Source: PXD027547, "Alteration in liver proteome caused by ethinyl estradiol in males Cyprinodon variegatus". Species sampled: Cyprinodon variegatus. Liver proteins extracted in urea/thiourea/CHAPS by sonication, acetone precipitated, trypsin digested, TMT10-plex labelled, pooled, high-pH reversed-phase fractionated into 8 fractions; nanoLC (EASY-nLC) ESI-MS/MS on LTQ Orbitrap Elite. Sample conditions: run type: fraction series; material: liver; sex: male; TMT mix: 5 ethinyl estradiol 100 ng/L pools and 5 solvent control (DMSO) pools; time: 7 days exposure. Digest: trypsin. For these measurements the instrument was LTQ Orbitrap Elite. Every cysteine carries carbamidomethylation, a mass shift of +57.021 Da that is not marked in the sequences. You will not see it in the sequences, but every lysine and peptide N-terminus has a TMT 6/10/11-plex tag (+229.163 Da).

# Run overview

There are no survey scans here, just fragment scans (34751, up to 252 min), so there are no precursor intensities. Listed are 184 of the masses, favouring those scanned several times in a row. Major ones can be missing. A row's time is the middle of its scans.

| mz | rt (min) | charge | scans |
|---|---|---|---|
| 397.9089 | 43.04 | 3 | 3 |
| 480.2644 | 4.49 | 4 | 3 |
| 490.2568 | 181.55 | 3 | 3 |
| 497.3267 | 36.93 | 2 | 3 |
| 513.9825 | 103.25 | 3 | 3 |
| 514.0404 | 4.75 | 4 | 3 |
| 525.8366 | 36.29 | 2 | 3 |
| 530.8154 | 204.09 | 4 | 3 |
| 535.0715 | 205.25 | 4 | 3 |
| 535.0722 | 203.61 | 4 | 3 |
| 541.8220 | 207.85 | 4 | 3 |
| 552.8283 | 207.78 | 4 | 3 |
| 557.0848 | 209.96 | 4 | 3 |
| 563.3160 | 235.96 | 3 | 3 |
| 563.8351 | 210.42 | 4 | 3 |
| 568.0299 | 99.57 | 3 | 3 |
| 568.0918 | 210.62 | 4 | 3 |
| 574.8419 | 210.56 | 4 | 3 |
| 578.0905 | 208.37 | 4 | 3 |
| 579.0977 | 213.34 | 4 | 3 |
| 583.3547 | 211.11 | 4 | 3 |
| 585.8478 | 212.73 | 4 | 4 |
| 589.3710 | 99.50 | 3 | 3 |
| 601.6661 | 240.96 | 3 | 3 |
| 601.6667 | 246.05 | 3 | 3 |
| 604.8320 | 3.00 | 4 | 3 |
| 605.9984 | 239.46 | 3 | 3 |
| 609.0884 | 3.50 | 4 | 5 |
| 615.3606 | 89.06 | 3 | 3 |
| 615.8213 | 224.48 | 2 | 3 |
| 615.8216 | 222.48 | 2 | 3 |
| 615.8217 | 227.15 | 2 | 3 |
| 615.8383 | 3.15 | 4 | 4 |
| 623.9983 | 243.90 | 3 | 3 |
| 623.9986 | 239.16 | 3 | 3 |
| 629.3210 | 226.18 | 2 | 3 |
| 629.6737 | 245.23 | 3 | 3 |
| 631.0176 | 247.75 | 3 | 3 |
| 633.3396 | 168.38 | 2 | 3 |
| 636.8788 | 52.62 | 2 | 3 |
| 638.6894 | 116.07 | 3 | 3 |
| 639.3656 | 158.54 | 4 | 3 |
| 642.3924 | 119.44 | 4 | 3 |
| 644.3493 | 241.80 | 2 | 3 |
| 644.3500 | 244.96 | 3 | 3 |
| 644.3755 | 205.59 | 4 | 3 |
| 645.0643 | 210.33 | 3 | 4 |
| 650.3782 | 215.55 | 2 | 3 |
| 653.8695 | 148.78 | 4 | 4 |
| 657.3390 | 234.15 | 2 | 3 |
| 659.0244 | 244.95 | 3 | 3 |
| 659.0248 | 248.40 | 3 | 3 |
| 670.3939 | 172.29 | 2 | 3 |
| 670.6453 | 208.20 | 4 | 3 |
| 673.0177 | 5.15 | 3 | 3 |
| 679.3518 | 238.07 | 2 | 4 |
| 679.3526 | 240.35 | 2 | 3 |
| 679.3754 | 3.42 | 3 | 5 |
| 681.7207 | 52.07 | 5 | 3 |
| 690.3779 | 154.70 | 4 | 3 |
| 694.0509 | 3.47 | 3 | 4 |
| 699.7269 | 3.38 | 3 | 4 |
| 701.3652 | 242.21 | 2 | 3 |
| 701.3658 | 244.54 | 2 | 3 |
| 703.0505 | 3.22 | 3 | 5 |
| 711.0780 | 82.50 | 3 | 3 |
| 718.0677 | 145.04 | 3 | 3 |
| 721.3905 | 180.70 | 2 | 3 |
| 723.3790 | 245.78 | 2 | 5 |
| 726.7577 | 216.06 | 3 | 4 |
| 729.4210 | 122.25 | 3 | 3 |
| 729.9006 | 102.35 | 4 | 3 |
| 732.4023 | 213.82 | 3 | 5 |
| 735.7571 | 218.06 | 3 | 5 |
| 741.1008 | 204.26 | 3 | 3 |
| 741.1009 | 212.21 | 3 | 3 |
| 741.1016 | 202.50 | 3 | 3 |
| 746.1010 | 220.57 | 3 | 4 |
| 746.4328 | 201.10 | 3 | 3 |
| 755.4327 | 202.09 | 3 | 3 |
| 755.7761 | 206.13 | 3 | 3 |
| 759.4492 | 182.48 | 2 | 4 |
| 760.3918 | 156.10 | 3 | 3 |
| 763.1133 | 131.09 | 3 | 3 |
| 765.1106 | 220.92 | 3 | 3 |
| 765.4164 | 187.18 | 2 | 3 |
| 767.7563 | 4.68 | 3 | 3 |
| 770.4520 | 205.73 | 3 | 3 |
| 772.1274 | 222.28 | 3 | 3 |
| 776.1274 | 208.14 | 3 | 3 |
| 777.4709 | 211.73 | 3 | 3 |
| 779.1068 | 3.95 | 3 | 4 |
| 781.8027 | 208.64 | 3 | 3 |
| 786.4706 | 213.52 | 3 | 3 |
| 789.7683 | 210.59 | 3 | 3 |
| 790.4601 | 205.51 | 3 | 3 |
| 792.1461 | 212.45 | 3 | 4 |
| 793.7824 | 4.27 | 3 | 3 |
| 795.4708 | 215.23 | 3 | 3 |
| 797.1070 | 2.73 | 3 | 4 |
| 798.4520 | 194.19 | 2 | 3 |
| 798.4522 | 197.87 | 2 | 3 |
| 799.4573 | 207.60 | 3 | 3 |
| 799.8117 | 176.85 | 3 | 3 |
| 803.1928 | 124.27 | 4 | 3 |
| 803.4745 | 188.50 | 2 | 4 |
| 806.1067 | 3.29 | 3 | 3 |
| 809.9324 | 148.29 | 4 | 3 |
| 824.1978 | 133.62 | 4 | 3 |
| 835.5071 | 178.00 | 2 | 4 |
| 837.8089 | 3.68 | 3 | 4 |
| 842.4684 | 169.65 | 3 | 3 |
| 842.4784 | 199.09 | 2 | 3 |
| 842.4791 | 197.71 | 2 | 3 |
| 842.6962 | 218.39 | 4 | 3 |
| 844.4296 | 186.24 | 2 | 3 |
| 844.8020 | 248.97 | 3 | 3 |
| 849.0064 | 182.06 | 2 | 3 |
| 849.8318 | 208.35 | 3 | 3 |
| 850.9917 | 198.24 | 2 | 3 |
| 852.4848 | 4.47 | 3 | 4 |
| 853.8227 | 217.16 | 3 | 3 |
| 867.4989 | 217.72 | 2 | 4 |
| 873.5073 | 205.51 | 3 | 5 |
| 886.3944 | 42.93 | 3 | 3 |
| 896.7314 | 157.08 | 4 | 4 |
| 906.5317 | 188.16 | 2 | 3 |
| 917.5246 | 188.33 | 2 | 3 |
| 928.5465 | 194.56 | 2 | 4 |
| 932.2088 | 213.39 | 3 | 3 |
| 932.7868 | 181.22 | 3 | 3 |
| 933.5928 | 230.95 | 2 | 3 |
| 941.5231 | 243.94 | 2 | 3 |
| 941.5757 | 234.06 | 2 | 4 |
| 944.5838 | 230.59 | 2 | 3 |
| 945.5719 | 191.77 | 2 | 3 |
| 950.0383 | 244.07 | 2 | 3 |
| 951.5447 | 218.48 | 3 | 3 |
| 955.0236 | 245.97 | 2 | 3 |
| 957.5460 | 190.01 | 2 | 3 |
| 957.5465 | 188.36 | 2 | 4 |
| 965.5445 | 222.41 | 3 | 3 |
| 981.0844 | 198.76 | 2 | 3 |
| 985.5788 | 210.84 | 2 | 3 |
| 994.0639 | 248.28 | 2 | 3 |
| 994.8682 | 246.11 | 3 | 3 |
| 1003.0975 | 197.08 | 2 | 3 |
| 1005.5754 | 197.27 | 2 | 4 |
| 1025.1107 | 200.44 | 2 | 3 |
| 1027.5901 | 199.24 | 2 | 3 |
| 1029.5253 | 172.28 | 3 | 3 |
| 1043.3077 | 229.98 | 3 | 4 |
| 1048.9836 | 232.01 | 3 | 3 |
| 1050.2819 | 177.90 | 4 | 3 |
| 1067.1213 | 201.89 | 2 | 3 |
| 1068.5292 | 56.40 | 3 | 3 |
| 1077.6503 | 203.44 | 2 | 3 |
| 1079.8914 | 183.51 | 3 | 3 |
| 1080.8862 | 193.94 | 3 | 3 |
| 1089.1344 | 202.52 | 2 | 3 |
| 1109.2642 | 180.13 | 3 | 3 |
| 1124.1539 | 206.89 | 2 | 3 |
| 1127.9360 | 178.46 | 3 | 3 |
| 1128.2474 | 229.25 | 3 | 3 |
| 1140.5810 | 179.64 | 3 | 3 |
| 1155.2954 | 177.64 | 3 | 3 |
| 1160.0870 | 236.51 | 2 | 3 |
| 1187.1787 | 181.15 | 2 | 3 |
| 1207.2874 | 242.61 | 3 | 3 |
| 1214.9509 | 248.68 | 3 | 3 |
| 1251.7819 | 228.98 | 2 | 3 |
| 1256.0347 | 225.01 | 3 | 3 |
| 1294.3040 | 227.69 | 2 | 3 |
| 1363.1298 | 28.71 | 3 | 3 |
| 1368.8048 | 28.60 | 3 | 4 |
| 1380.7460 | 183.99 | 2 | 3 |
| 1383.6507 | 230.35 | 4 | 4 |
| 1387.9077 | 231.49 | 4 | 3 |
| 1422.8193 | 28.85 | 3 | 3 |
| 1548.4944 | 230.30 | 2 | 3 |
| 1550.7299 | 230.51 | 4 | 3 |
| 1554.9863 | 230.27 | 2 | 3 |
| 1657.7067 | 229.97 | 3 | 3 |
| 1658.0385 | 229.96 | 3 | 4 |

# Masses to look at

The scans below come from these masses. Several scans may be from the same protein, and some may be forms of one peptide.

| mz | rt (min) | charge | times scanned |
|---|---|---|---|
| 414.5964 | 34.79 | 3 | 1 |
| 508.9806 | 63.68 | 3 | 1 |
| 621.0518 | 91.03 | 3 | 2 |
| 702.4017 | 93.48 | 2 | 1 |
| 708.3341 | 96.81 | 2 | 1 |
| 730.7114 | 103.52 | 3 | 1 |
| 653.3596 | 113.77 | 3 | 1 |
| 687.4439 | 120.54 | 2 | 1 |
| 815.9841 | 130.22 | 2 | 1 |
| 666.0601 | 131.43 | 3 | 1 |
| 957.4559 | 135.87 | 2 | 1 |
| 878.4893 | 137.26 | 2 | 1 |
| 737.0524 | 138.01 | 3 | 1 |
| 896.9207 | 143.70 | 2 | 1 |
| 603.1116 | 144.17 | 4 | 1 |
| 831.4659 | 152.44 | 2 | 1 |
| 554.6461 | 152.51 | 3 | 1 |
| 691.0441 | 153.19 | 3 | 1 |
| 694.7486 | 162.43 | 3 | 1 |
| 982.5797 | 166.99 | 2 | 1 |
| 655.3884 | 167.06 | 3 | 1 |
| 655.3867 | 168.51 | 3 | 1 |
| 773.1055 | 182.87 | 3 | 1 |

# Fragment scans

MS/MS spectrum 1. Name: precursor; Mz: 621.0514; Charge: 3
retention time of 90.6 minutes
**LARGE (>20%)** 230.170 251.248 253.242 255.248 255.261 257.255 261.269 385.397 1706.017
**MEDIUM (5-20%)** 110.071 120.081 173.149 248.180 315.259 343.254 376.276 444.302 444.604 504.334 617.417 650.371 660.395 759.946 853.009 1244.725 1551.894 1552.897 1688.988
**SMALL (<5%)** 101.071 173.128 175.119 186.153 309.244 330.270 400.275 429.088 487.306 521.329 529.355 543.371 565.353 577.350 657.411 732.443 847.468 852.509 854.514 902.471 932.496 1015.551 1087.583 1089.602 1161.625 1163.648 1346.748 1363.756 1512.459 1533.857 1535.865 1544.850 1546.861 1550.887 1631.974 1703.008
Putative peptide: ITVNKDDIQK
P(correct): 90%
What each peak is:
376.276: y1+
504.334: y2+
617.417: y3+
732.443: y4+
847.468: y5+
759.946: y9++
343.254: b1+
444.302: b2+
543.371: b3+
657.411: b4+
565.353: b6++
1244.725: b7+
487.306: y2-NH3+
315.259: a1+
101.071: immonium Q
230.170: intact tag

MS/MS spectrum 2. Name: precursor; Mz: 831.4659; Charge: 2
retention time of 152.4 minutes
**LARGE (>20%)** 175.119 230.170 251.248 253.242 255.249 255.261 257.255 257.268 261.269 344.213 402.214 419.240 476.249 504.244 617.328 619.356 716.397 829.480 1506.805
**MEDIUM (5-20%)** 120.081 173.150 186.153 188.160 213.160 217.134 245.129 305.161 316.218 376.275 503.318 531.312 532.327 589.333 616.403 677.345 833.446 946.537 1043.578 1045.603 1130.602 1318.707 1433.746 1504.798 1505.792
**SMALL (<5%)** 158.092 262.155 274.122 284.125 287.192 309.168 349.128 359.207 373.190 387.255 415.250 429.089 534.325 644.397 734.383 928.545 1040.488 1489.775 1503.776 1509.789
Putative peptide: NCIVLVDSLPFR
P(correct): 99%
What each peak is:
175.119: y1+
419.240: y3+
532.327: y4+
619.356: y5+
734.383: y6+
833.446: y7+
946.537: y8+
1045.603: y9+
1318.707: y11+
344.213: b1+
504.244: b2+
617.328: b3+
716.397: b4+
829.480: b5+
928.545: b6+
1043.578: b7+
1130.602: b8+
158.092: y1-NH3+
305.161: y2-NH3+
402.214: y3-NH3+
316.218: a1+
476.249: a2+
589.333: a3+
373.190: internal-CIV
120.081: immonium F
230.170: intact tag

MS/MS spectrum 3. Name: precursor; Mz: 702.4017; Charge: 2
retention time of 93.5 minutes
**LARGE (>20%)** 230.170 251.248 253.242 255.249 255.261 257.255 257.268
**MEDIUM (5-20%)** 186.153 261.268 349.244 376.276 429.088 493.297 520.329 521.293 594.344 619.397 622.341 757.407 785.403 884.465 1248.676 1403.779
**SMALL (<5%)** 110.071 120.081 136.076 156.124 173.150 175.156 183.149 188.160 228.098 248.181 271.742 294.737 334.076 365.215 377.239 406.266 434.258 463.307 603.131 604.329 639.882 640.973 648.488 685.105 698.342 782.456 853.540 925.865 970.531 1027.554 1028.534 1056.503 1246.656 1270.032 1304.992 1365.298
Putative peptide: FGSTYVGSK
P(correct): 99%
What each peak is:
376.276: y1+
463.307: y2+
520.329: y3+
619.397: y4+
782.456: y5+
970.531: y7+
1027.554: y8+
377.239: b1+
434.258: b2+
521.293: b3+
622.341: b4+
785.403: b5+
884.465: b6+
1028.534: b8+
604.329: b4-H2O+
349.244: a1+
406.266: a2+
493.297: a3+
594.344: a4+
757.407: a5+
120.081: immonium F
136.076: immonium Y
230.170: intact tag

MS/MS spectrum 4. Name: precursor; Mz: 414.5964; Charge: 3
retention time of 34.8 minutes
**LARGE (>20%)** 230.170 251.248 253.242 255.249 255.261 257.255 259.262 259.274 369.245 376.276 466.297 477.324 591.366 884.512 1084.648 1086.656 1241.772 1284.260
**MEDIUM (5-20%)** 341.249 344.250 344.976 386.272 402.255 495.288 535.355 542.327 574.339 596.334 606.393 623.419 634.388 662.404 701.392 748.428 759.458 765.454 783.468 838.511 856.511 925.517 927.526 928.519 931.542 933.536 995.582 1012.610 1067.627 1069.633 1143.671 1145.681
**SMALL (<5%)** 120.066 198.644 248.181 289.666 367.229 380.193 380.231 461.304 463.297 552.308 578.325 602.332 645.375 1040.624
Putative peptide: RPPANTK
P(correct): 99%
What each peak is:
376.276: y1+
477.324: y2+
591.366: y3+
662.404: y4+
759.458: y5+
380.231: y5++
856.511: y6+
386.272: b1+
765.454: b5+
574.339: y3-NH3+
645.375: y4-NH3+
466.297: b2-NH3+
634.388: b4-NH3+
748.428: b5-NH3+
1241.772: prec+
230.170: intact tag

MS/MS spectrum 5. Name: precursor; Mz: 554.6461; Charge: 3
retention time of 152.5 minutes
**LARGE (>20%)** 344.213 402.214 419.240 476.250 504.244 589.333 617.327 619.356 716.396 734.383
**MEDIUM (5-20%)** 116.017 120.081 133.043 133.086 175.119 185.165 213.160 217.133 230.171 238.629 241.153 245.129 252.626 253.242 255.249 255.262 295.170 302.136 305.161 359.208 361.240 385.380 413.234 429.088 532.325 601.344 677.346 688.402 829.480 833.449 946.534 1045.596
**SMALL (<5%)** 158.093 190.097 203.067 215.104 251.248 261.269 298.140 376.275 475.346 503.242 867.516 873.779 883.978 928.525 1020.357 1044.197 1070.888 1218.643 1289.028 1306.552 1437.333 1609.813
The same neutral mass as scan 2, at another charge and at about the same time. The peaks in common include that scan's y1+, y3+, y4+, y5+, y6+, y7+, y8+ and y9+.
Putative peptide: NCIVLVDSLPFR
P(correct): 99%
What each peak is:
175.119: y1+
419.240: y3+
532.325: y4+
619.356: y5+
734.383: y6+
833.449: y7+
946.534: y8+
1045.596: y9+
344.213: b1+
504.244: b2+
617.327: b3+
716.396: b4+
829.480: b5+
158.093: y1-NH3+
305.161: y2-NH3+
402.214: y3-NH3+
601.344: y5-H2O+
928.525: y8-H2O+
476.250: a2+
589.333: a3+
688.402: a4+
185.165: internal-IV-CO
203.067: internal-DS
213.160: internal-IV
215.104: internal-VD
217.133: internal-PF-CO
245.129: internal-PF
302.136: internal-VDS
120.081: immonium F
133.043: immonium C(cam)
230.171: intact tag

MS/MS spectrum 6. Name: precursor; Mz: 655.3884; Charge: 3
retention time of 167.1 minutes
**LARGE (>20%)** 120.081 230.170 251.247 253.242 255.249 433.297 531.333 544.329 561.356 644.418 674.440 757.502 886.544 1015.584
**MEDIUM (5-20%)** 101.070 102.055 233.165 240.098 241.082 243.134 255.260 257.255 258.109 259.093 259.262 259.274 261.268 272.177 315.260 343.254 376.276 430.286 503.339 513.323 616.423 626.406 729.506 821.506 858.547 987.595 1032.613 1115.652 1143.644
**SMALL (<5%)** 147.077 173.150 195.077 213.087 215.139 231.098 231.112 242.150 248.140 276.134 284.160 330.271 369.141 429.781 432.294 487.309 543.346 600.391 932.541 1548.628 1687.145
Putative peptide: ISTLLEEQFLQGK
P(correct): 99%
What each peak is:
376.276: y1+
433.297: y2+
561.356: y3+
674.440: y4+
821.506: y5+
343.254: b1+
430.286: b2+
531.333: b3+
644.418: b4+
757.502: b5+
886.544: b6+
1015.584: b7+
1143.644: b8+
543.346: y3-H2O+
544.329: y3-NH3+
932.541: y6-NH3+
513.323: b3-H2O+
626.406: b4-H2O+
315.260: a1+
503.339: a3+
616.423: a4+
729.506: a5+
858.547: a6+
987.595: a7+
1115.652: a8+
215.139: internal-TL
231.098: internal-EE-CO
240.098: internal-EQ-H2O
241.082: internal-EE-H2O
242.150: internal-LQ
243.134: internal-LE
248.140: internal-QF-CO
258.109: internal-EQ
259.093: internal-EE
276.134: internal-QF
101.070: immonium Q
102.055: immonium E
120.081: immonium F
230.170: intact tag

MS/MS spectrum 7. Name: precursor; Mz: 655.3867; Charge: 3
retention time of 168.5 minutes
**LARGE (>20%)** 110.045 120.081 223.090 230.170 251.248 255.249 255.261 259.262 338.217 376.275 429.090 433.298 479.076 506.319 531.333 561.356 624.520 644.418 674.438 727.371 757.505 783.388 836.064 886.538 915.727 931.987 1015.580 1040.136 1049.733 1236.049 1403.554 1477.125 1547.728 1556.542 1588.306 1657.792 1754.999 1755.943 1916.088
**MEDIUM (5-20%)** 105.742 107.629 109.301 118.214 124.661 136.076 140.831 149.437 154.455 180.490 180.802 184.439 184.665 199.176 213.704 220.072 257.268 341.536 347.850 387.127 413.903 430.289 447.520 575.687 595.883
Same precursor as scan 6. The peaks in common include scan 6's b4+, b5+, b6+, b7+, y1+, y2+, y3+ and y4+.
Putative peptide: ISTLLEEQFLQGK
P(correct): 99%
What each peak is:
376.275: y1+
433.298: y2+
561.356: y3+
674.438: y4+
430.289: b2+
531.333: b3+
644.418: b4+
757.505: b5+
886.538: b6+
1015.580: b7+
120.081: immonium F
230.170: intact tag

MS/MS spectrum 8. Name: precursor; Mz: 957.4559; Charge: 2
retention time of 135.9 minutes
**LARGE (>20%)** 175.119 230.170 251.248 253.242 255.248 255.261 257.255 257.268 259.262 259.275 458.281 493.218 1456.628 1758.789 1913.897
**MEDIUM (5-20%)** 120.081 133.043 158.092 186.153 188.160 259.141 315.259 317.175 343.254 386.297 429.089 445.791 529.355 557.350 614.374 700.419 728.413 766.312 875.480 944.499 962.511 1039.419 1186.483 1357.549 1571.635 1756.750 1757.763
Putative peptide: LDVGNFSWGSEGCTR
P(correct): 99%
What each peak is:
175.119: y1+
493.218: y4+
766.312: y7+
1039.419: y9+
1186.483: y10+
1357.549: y12+
1456.628: y13+
1571.635: y14+
343.254: b1+
458.281: b2+
557.350: b3+
614.374: b4+
728.413: b5+
875.480: b6+
962.511: b7+
158.092: y1-NH3+
259.141: y2-NH3+
944.499: b7-H2O+
315.259: a1+
529.355: a3+
700.419: a5+
1913.897: prec+
120.081: immonium F
133.043: immonium C(cam)
230.170: intact tag

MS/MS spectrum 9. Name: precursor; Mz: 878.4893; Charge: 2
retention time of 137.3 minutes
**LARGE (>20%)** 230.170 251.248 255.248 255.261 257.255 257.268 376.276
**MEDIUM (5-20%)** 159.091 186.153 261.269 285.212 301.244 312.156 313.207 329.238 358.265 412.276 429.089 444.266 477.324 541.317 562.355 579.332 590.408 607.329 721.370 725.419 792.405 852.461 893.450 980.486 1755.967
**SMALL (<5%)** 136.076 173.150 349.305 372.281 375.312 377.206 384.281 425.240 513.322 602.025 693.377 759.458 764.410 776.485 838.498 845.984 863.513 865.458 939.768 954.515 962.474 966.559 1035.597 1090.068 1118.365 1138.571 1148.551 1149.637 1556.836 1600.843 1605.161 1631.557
Putative peptide: VDYNATSWLTK
P(correct): 99%
What each peak is:
376.276: y1+
477.324: y2+
590.408: y3+
776.485: y4+
863.513: y5+
1035.597: y7+
1149.637: y8+
329.238: b1+
444.266: b2+
607.329: b3+
721.370: b4+
792.405: b5+
893.450: b6+
980.486: b7+
358.265: y1-H2O+
759.458: y4-NH3+
962.474: b7-H2O+
1148.551: b8-H2O+
301.244: a1+
579.332: a3+
693.377: a4+
764.410: a5+
865.458: a6+
1755.967: prec+
136.076: immonium Y
159.091: immonium W
230.170: intact tag

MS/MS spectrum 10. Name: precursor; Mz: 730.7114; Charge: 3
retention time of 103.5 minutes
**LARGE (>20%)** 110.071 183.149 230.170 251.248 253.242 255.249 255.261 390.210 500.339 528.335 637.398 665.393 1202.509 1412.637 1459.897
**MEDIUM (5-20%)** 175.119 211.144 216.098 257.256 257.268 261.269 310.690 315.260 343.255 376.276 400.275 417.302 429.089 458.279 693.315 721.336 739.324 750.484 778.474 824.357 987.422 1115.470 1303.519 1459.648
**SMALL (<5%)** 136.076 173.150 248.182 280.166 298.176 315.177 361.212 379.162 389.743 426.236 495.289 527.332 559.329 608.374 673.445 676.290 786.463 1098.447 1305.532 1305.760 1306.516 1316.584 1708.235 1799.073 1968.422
Putative peptide: LGQHIPISQYMSTDSQR
P(correct): 99%
What each peak is:
175.119: y1+
390.210: y3+
693.315: y6+
824.357: y7+
987.422: y8+
1115.470: y9+
1202.509: y10+
1412.637: y12+
343.255: b1+
400.275: b2+
528.335: b3+
665.393: b4+
778.474: b5+
389.743: b5++
676.290: y6-NH3+
1098.447: y9-NH3+
315.260: a1+
500.339: a3+
637.398: a4+
750.484: a5+
183.149: internal-IP-CO
211.144: internal-IP
216.098: internal-SQ
280.166: internal-PIS-H2O
298.176: internal-PIS
379.162: internal-SQY
426.236: internal-PISQ
110.071: immonium H
136.076: immonium Y
230.170: intact tag

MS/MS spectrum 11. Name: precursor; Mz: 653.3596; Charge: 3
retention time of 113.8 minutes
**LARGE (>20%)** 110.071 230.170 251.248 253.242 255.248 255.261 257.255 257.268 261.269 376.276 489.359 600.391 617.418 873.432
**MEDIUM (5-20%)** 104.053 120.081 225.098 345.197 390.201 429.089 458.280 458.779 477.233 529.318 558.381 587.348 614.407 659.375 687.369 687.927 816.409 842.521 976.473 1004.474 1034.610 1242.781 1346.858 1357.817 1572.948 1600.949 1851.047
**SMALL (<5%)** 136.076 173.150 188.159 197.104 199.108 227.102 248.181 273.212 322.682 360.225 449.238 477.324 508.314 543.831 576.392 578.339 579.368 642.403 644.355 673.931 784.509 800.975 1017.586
Putative peptide: CSPIEGMLSHQLK
P(correct): 99%
What each peak is:
376.276: y1+
489.359: y2+
617.418: y3+
390.201: b1+
477.233: b2+
687.369: b4+
816.409: b5+
873.432: b6+
1004.474: b7+
600.391: y3-NH3+
449.238: a2+
659.375: a4+
976.473: a7+
104.053: immonium M
110.071: immonium H
230.170: intact tag

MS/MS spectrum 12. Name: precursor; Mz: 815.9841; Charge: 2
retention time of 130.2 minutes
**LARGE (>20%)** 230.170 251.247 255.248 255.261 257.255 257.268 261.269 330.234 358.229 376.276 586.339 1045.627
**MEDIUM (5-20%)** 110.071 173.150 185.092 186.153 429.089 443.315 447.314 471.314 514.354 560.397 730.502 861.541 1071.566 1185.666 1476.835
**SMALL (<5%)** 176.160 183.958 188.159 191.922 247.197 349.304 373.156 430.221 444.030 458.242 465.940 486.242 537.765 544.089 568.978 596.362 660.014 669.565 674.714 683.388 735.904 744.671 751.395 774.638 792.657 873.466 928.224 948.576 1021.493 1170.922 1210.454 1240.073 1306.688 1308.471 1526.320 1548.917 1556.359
Putative peptide: QLDPSMGLIAK
P(correct): 99%
What each peak is:
376.276: y1+
447.314: y2+
560.397: y3+
730.502: y5+
861.541: y6+
948.576: y7+
1045.627: y8+
358.229: b1+
471.314: b2+
586.339: b3+
683.388: b4+
1071.566: b8+
330.234: a1+
443.315: a2+
373.156: internal-PSMG
486.242: internal-PSMGL
230.170: intact tag

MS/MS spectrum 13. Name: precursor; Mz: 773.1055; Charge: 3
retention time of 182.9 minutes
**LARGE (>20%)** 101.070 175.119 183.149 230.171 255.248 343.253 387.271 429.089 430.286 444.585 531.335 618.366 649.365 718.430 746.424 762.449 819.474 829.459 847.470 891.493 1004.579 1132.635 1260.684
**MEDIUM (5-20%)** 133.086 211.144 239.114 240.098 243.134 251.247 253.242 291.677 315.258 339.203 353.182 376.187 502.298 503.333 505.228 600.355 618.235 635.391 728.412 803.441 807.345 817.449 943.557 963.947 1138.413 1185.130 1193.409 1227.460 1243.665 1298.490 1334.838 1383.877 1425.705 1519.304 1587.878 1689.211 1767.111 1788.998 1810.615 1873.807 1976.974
Putative peptide: LSTSQTPLQQIELFDLVR
P(correct): 99%
What each peak is:
175.119: y1+
387.271: y3+
502.298: y4+
649.365: y5+
762.449: y6+
891.493: y7+
1004.579: y8+
1132.635: y9+
1260.684: y10+
343.253: b1+
430.286: b2+
531.335: b3+
618.366: b4+
746.424: b5+
847.470: b6+
1243.665: y10-NH3+
600.355: b4-H2O+
728.412: b5-H2O+
829.459: b6-H2O+
315.258: a1+
718.430: a5+
819.474: a6+
183.149: internal-PL-CO
211.144: internal-PL
243.134: internal-IE
339.203: internal-PLQ
376.187: internal-LFD
505.228: internal-ELFD
101.070: immonium Q
230.171: intact tag

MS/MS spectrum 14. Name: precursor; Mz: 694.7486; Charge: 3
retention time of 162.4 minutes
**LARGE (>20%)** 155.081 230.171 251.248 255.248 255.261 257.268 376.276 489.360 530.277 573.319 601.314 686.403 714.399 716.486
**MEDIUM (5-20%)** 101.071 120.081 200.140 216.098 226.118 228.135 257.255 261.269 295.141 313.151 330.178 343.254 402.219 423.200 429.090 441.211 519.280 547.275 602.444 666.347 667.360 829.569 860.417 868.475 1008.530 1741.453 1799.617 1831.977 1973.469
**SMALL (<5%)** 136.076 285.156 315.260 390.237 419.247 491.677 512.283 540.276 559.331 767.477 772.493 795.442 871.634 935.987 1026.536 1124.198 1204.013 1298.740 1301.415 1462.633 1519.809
Putative peptide: GDQAIPGASQVINLLK
P(correct): 99%
What each peak is:
376.276: y1+
489.360: y2+
602.444: y3+
716.486: y4+
829.569: y5+
402.219: b2+
530.277: b3+
601.314: b4+
714.399: b5+
868.475: b7+
1026.536: b9+
1008.530: b9-H2O+
573.319: a4+
686.403: a5+
155.081: internal-PG
200.140: internal-QV-CO
216.098: internal-SQ
226.118: internal-PGA
228.135: internal-QV
313.151: internal-PGAS
441.211: internal-PGASQ
540.276: internal-PGASQV
101.071: immonium Q
230.171: intact tag

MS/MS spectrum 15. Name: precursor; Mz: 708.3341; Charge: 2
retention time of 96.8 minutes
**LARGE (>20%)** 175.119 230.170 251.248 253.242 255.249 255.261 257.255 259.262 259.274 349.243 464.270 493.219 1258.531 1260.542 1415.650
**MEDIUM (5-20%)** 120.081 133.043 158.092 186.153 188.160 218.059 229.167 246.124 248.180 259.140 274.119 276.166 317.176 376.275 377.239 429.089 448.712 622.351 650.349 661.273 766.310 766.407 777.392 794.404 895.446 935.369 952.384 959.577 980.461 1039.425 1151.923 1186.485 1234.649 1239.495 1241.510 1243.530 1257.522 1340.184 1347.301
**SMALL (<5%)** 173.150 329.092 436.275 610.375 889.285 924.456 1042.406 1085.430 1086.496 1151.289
Relative to scan 8, this peptide measures about 498.24 Da lighter. Recurring here: scan 8's y1+, y4+, y7+ and y9+. Moved by the same mass: scan 8's b6+ to 377.239 (b1+ here), b7+ to 464.270 (b2+ here).
Putative peptide: FSWGSEGCTR
P(correct): 99%
What each peak is:
175.119: y1+
276.166: y2+
493.219: y4+
766.310: y7+
952.384: y8+
1039.425: y9+
377.239: b1+
464.270: b2+
650.349: b3+
794.404: b5+
980.461: b7+
158.092: y1-NH3+
259.140: y2-NH3+
935.369: y8-NH3+
349.243: a1+
436.275: a2+
622.351: a3+
766.407: a5+
1415.650: prec+
120.081: immonium F
133.043: immonium C(cam)
230.170: intact tag

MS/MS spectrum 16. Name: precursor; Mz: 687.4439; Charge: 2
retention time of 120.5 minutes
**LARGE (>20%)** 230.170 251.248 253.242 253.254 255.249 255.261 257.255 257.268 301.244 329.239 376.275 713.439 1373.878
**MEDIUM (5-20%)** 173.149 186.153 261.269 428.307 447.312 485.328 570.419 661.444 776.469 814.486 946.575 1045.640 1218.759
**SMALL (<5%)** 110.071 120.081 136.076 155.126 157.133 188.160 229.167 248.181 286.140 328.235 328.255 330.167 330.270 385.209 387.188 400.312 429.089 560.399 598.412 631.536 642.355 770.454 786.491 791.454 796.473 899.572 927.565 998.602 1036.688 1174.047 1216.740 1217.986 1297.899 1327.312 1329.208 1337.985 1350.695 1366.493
Putative peptide: VVGLDTLAK
P(correct): 99%
What each peak is:
376.275: y1+
447.312: y2+
560.399: y3+
661.444: y4+
776.469: y5+
946.575: y7+
1045.640: y8+
329.239: b1+
428.307: b2+
485.328: b3+
598.412: b4+
713.439: b5+
814.486: b6+
927.565: b7+
998.602: b8+
796.473: b6-H2O+
301.244: a1+
400.312: a2+
570.419: a4+
786.491: a6+
899.572: a7+
1373.878: prec+
286.140: internal-GLD
330.167: internal-LDT
385.209: internal-VGLD
387.188: internal-GLDT
230.170: intact tag

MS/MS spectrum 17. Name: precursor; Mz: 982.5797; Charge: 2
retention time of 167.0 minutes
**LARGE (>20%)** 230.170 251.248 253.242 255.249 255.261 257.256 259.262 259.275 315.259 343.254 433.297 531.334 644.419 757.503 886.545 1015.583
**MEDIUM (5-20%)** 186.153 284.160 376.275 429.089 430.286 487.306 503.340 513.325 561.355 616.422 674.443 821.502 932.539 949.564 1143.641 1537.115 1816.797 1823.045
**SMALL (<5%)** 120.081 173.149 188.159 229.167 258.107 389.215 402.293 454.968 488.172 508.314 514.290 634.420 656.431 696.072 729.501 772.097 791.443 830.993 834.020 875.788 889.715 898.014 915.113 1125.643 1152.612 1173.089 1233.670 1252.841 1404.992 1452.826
Same neutral mass as scan 6, at another charge and at about the same time. Recurring here: that scan's b6+, b7+, b8+, y1+, y2+, y3+, y4+ and y5+.
Putative peptide: ISTLLEEQFLQGK
P(correct): 99%
What each peak is:
376.275: y1+
433.297: y2+
561.355: y3+
674.443: y4+
821.502: y5+
949.564: y6+
343.254: b1+
430.286: b2+
531.334: b3+
644.419: b4+
757.503: b5+
886.545: b6+
1015.583: b7+
1143.641: b8+
656.431: y4-H2O+
932.539: y6-NH3+
513.325: b3-H2O+
1125.643: b8-H2O+
315.259: a1+
402.293: a2+
503.340: a3+
616.422: a4+
729.501: a5+
389.215: internal-QFL
120.081: immonium F
230.170: intact tag

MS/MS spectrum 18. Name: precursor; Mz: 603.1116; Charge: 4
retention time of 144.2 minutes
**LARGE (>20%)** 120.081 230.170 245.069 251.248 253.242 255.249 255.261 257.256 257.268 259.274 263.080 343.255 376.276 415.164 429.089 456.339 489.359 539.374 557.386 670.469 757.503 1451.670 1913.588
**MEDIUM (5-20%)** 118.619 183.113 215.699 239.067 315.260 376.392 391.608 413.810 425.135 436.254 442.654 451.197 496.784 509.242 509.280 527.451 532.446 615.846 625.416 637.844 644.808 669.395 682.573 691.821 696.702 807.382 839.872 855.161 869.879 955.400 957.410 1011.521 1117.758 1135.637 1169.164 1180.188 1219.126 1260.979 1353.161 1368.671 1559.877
Putative peptide: ILTLSTVDKDDNFLK
P(correct): 98%
What each peak is:
376.276: y1+
489.359: y2+
669.395: y7++
343.255: b1+
456.339: b2+
557.386: b3+
670.469: b4+
757.503: b5+
539.374: b3-H2O+
315.260: a1+
120.081: immonium F
230.170: intact tag

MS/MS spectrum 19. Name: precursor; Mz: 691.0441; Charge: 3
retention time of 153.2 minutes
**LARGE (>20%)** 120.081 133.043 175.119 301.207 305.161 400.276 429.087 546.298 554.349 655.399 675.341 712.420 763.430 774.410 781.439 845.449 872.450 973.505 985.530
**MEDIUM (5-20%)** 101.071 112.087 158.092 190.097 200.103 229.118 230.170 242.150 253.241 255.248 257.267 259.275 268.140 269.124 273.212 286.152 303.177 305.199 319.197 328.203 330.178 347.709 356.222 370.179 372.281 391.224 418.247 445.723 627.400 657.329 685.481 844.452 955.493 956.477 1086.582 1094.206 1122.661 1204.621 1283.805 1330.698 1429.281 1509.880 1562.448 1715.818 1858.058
Putative peptide: AVPGTGCLLQAVETAAQR
P(correct): 99%
What each peak is:
175.119: y1+
303.177: y2+
546.298: y5+
675.341: y6+
774.410: y7+
845.449: y8+
973.505: y9+
1086.582: y10+
301.207: b1+
400.276: b2+
554.349: b4+
655.399: b5+
712.420: b6+
872.450: b7+
985.530: b8+
158.092: y1-NH3+
286.152: y2-NH3+
657.329: y6-H2O+
955.493: y9-H2O+
956.477: y9-NH3+
273.212: a1+
372.281: a2+
627.400: a5+
844.452: a7+
200.103: internal-QA
229.118: internal-VE
242.150: internal-LQ
101.071: immonium Q
112.087: immonium R-NH3
133.043: immonium C(cam)
230.170: intact tag

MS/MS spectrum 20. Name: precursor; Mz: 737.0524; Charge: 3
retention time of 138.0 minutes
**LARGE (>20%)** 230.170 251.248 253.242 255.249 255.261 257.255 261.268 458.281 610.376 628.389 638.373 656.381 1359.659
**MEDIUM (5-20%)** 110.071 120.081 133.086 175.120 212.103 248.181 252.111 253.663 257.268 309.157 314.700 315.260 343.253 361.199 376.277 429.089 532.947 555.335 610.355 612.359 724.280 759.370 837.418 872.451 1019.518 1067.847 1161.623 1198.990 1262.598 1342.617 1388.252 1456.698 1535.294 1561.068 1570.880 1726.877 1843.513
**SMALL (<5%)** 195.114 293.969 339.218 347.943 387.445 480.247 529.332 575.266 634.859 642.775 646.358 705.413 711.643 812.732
Putative peptide: IDPTPPPNEFLFNHWR
P(correct): 99%
What each peak is:
175.120: y1+
361.199: y2+
759.370: y5+
872.451: y6+
1019.518: y7+
1262.598: y9+
1359.659: y10+
1456.698: y11+
343.253: b1+
458.281: b2+
555.335: b3+
656.381: b4+
480.247: y3-H2O+
1342.617: y10-NH3+
638.373: b4-H2O+
315.260: a1+
628.389: a4+
195.114: internal-PP
212.103: internal-PN
252.111: internal-NH
309.157: internal-PPN
110.071: immonium H
120.081: immonium F
230.170: intact tag

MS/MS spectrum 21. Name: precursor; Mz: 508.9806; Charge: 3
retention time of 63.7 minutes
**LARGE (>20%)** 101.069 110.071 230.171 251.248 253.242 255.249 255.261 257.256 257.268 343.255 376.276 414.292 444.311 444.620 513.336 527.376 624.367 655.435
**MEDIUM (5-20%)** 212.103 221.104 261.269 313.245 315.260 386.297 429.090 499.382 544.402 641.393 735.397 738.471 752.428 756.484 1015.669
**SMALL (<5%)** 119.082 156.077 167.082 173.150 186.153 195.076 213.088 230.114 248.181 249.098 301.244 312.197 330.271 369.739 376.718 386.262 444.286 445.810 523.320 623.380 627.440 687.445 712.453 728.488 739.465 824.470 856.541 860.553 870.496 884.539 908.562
Putative peptide: IAIQTQQHK
P(correct): 99%
What each peak is:
376.276: y1+
513.336: y2+
641.393: y3+
870.496: y5+
343.255: b1+
414.292: b2+
527.376: b3+
655.435: b4+
756.484: b5+
884.539: b6+
623.380: y3-H2O+
624.367: y3-NH3+
752.428: y4-NH3+
376.718: y4-NH3++
738.471: b5-H2O+
315.260: a1+
386.297: a2+
499.382: a3+
627.440: a4+
728.488: a5+
856.541: a6+
212.103: internal-QT-H2O
230.114: internal-QT
110.071: immonium H
230.171: intact tag

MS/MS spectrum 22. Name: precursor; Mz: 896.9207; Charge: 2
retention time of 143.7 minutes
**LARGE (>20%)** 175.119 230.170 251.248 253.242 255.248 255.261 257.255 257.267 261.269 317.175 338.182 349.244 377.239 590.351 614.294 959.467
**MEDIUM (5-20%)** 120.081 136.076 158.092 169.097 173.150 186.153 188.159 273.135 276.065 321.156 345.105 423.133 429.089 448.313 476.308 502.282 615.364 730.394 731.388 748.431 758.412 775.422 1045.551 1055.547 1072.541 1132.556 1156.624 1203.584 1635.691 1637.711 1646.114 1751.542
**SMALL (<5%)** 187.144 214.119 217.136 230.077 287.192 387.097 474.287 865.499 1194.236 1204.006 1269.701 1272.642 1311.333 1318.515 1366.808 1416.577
Putative peptide: FVNWQCDFEYR
P(correct): 90%
What each peak is:
175.119: y1+
338.182: y2+
614.294: y4+
377.239: b1+
476.308: b2+
590.351: b3+
158.092: y1-NH3+
321.156: y2-NH3+
758.412: b4-H2O+
349.244: a1+
448.313: a2+
423.133: internal-CDF
120.081: immonium F
136.076: immonium Y
230.170: intact tag

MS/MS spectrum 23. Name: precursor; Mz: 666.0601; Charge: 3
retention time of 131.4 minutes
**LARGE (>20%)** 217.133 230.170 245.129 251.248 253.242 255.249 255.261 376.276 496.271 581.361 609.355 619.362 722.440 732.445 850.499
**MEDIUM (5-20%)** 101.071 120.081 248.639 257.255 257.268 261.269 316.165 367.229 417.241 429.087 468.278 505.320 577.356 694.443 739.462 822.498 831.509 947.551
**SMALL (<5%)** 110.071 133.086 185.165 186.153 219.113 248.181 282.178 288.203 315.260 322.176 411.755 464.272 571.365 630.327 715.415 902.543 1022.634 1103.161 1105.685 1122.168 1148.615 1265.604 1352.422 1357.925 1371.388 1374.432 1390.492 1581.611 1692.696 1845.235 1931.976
Putative peptide: HELLQPFAVLNEK
P(correct): 99%
What each peak is:
376.276: y1+
505.320: y2+
619.362: y3+
732.445: y4+
831.509: y5+
902.543: y6+
367.229: b1+
496.271: b2+
248.639: b2++
609.355: b3+
722.440: b4+
850.499: b5+
947.551: b6+
715.415: y4-NH3+
417.241: b5-NH3++
468.278: a2+
581.361: a3+
694.443: a4+
822.498: a5+
217.133: internal-PF-CO
219.113: internal-FA
245.129: internal-PF
316.165: internal-PFA
101.071: immonium Q
110.071: immonium H
120.081: immonium F
230.170: intact tag

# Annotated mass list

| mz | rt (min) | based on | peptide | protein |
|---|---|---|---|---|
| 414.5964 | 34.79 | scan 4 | RPPANTK | 40S ribosomal protein S8 (A0A3Q2EBP2) |
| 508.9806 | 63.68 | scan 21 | IAIQTQQHK | Translocase of outer mitochondrial membrane 40 homolog (yeast) (A0A3Q2D2V1) |
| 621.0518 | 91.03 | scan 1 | ITVNKDDIQK | Myosin, heavy chain 11a, smooth muscle (A0A3Q2CT38) |
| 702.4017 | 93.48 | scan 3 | FGSTYVGSK | Translocase of outer mitochondrial membrane 40 homolog (yeast) (A0A3Q2D2V1) |
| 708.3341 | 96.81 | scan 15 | FSWGSEGCTR | 40S ribosomal protein S8 (A0A3Q2EBP2) |
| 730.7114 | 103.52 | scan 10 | LGQHIPISQYMSTDSQR | carnitine O-palmitoyltransferase (A0A3Q2D2D2) |
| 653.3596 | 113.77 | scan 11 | CSPIEGMLSHQLK | Proliferation-associated 2G4, b (A0A3Q2CZB4) |
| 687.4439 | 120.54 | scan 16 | VVGLDTLAK | Myosin, heavy chain 11a, smooth muscle (A0A3Q2CT38) |
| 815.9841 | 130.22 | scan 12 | QLDPSMGLIAK | carnitine O-palmitoyltransferase (A0A3Q2D2D2) |
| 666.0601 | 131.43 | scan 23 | HELLQPFAVLNEK | Proliferation-associated 2G4, b (A0A3Q2CZB4) |
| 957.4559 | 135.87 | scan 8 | LDVGNFSWGSEGCTR | 40S ribosomal protein S8 (A0A3Q2EBP2) |
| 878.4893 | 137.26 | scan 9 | VDYNATSWLTK | Myosin, heavy chain 11a, smooth muscle (A0A3Q2CT38) |
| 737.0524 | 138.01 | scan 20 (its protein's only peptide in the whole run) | IDPTPPPNEFLFNHWR | Hexosyltransferase (A0A3Q2DU33) (rests on one peptide) |
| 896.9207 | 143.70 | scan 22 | FVNWQCDFEYR | Translocase of outer mitochondrial membrane 40 homolog (yeast) (A0A3Q2D2V1) |
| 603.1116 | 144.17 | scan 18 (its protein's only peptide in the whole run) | ILTLSTVDKDDNFLK | UDP-glucuronosyltransferase (A0A3Q2G263) (rests on one peptide) |
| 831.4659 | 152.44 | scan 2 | NCIVLVDSLPFR | 40S ribosomal protein S8 (A0A3Q2EBP2) |
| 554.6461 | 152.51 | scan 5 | NCIVLVDSLPFR | 40S ribosomal protein S8 (A0A3Q2EBP2) |
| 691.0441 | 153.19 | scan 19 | AVPGTGCLLQAVETAAQR | Glycerol-3-phosphate phosphatase (A0A3Q2DFU8) |
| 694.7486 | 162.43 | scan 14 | GDQAIPGASQVINLLK | Glycerol-3-phosphate phosphatase (A0A3Q2DFU8) |
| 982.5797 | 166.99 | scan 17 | ISTLLEEQFLQGK | 40S ribosomal protein S8 (A0A3Q2EBP2) |
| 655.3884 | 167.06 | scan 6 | ISTLLEEQFLQGK | 40S ribosomal protein S8 (A0A3Q2EBP2) |
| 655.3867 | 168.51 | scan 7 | ISTLLEEQFLQGK | 40S ribosomal protein S8 (A0A3Q2EBP2) |
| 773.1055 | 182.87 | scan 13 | LSTSQTPLQQIELFDLVR | carnitine O-palmitoyltransferase (A0A3Q2D2D2) |

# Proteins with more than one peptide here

- Scans 1, 9 and 16: 3 peptides of Myosin, heavy chain 11a, smooth muscle (A0A3Q2CT38). These scans cover residues 68-77, 581-591 and 622-630 of its 1961 residues.
- Scans 2, 4, 5, 6, 7, 8, 15 and 17: 5 peptides of 40S ribosomal protein S8 (A0A3Q2EBP2). These scans cover residues 61-67, 90-104, 129-140 and 188-200 of its 238 residues.
- Scans 3, 21 and 22: 3 peptides of Translocase of outer mitochondrial membrane 40 homolog (yeast) (A0A3Q2D2V1). These scans cover residues 112-120 and 157-176 of its 342 residues.
- Scans 10, 12 and 13: 3 peptides of carnitine O-palmitoyltransferase (A0A3Q2D2D2). These scans cover residues 77-104 and 682-699 of its 771 residues.
- Scans 11 and 23: 2 peptides of Proliferation-associated 2G4, b (A0A3Q2CZB4). These scans cover residues 179-191 and 299-311 of its 392 residues.
- Scans 14 and 19: 2 peptides of Glycerol-3-phosphate phosphatase (A0A3Q2DFU8). These scans cover residues 35-50 and 196-213 of its 306 residues.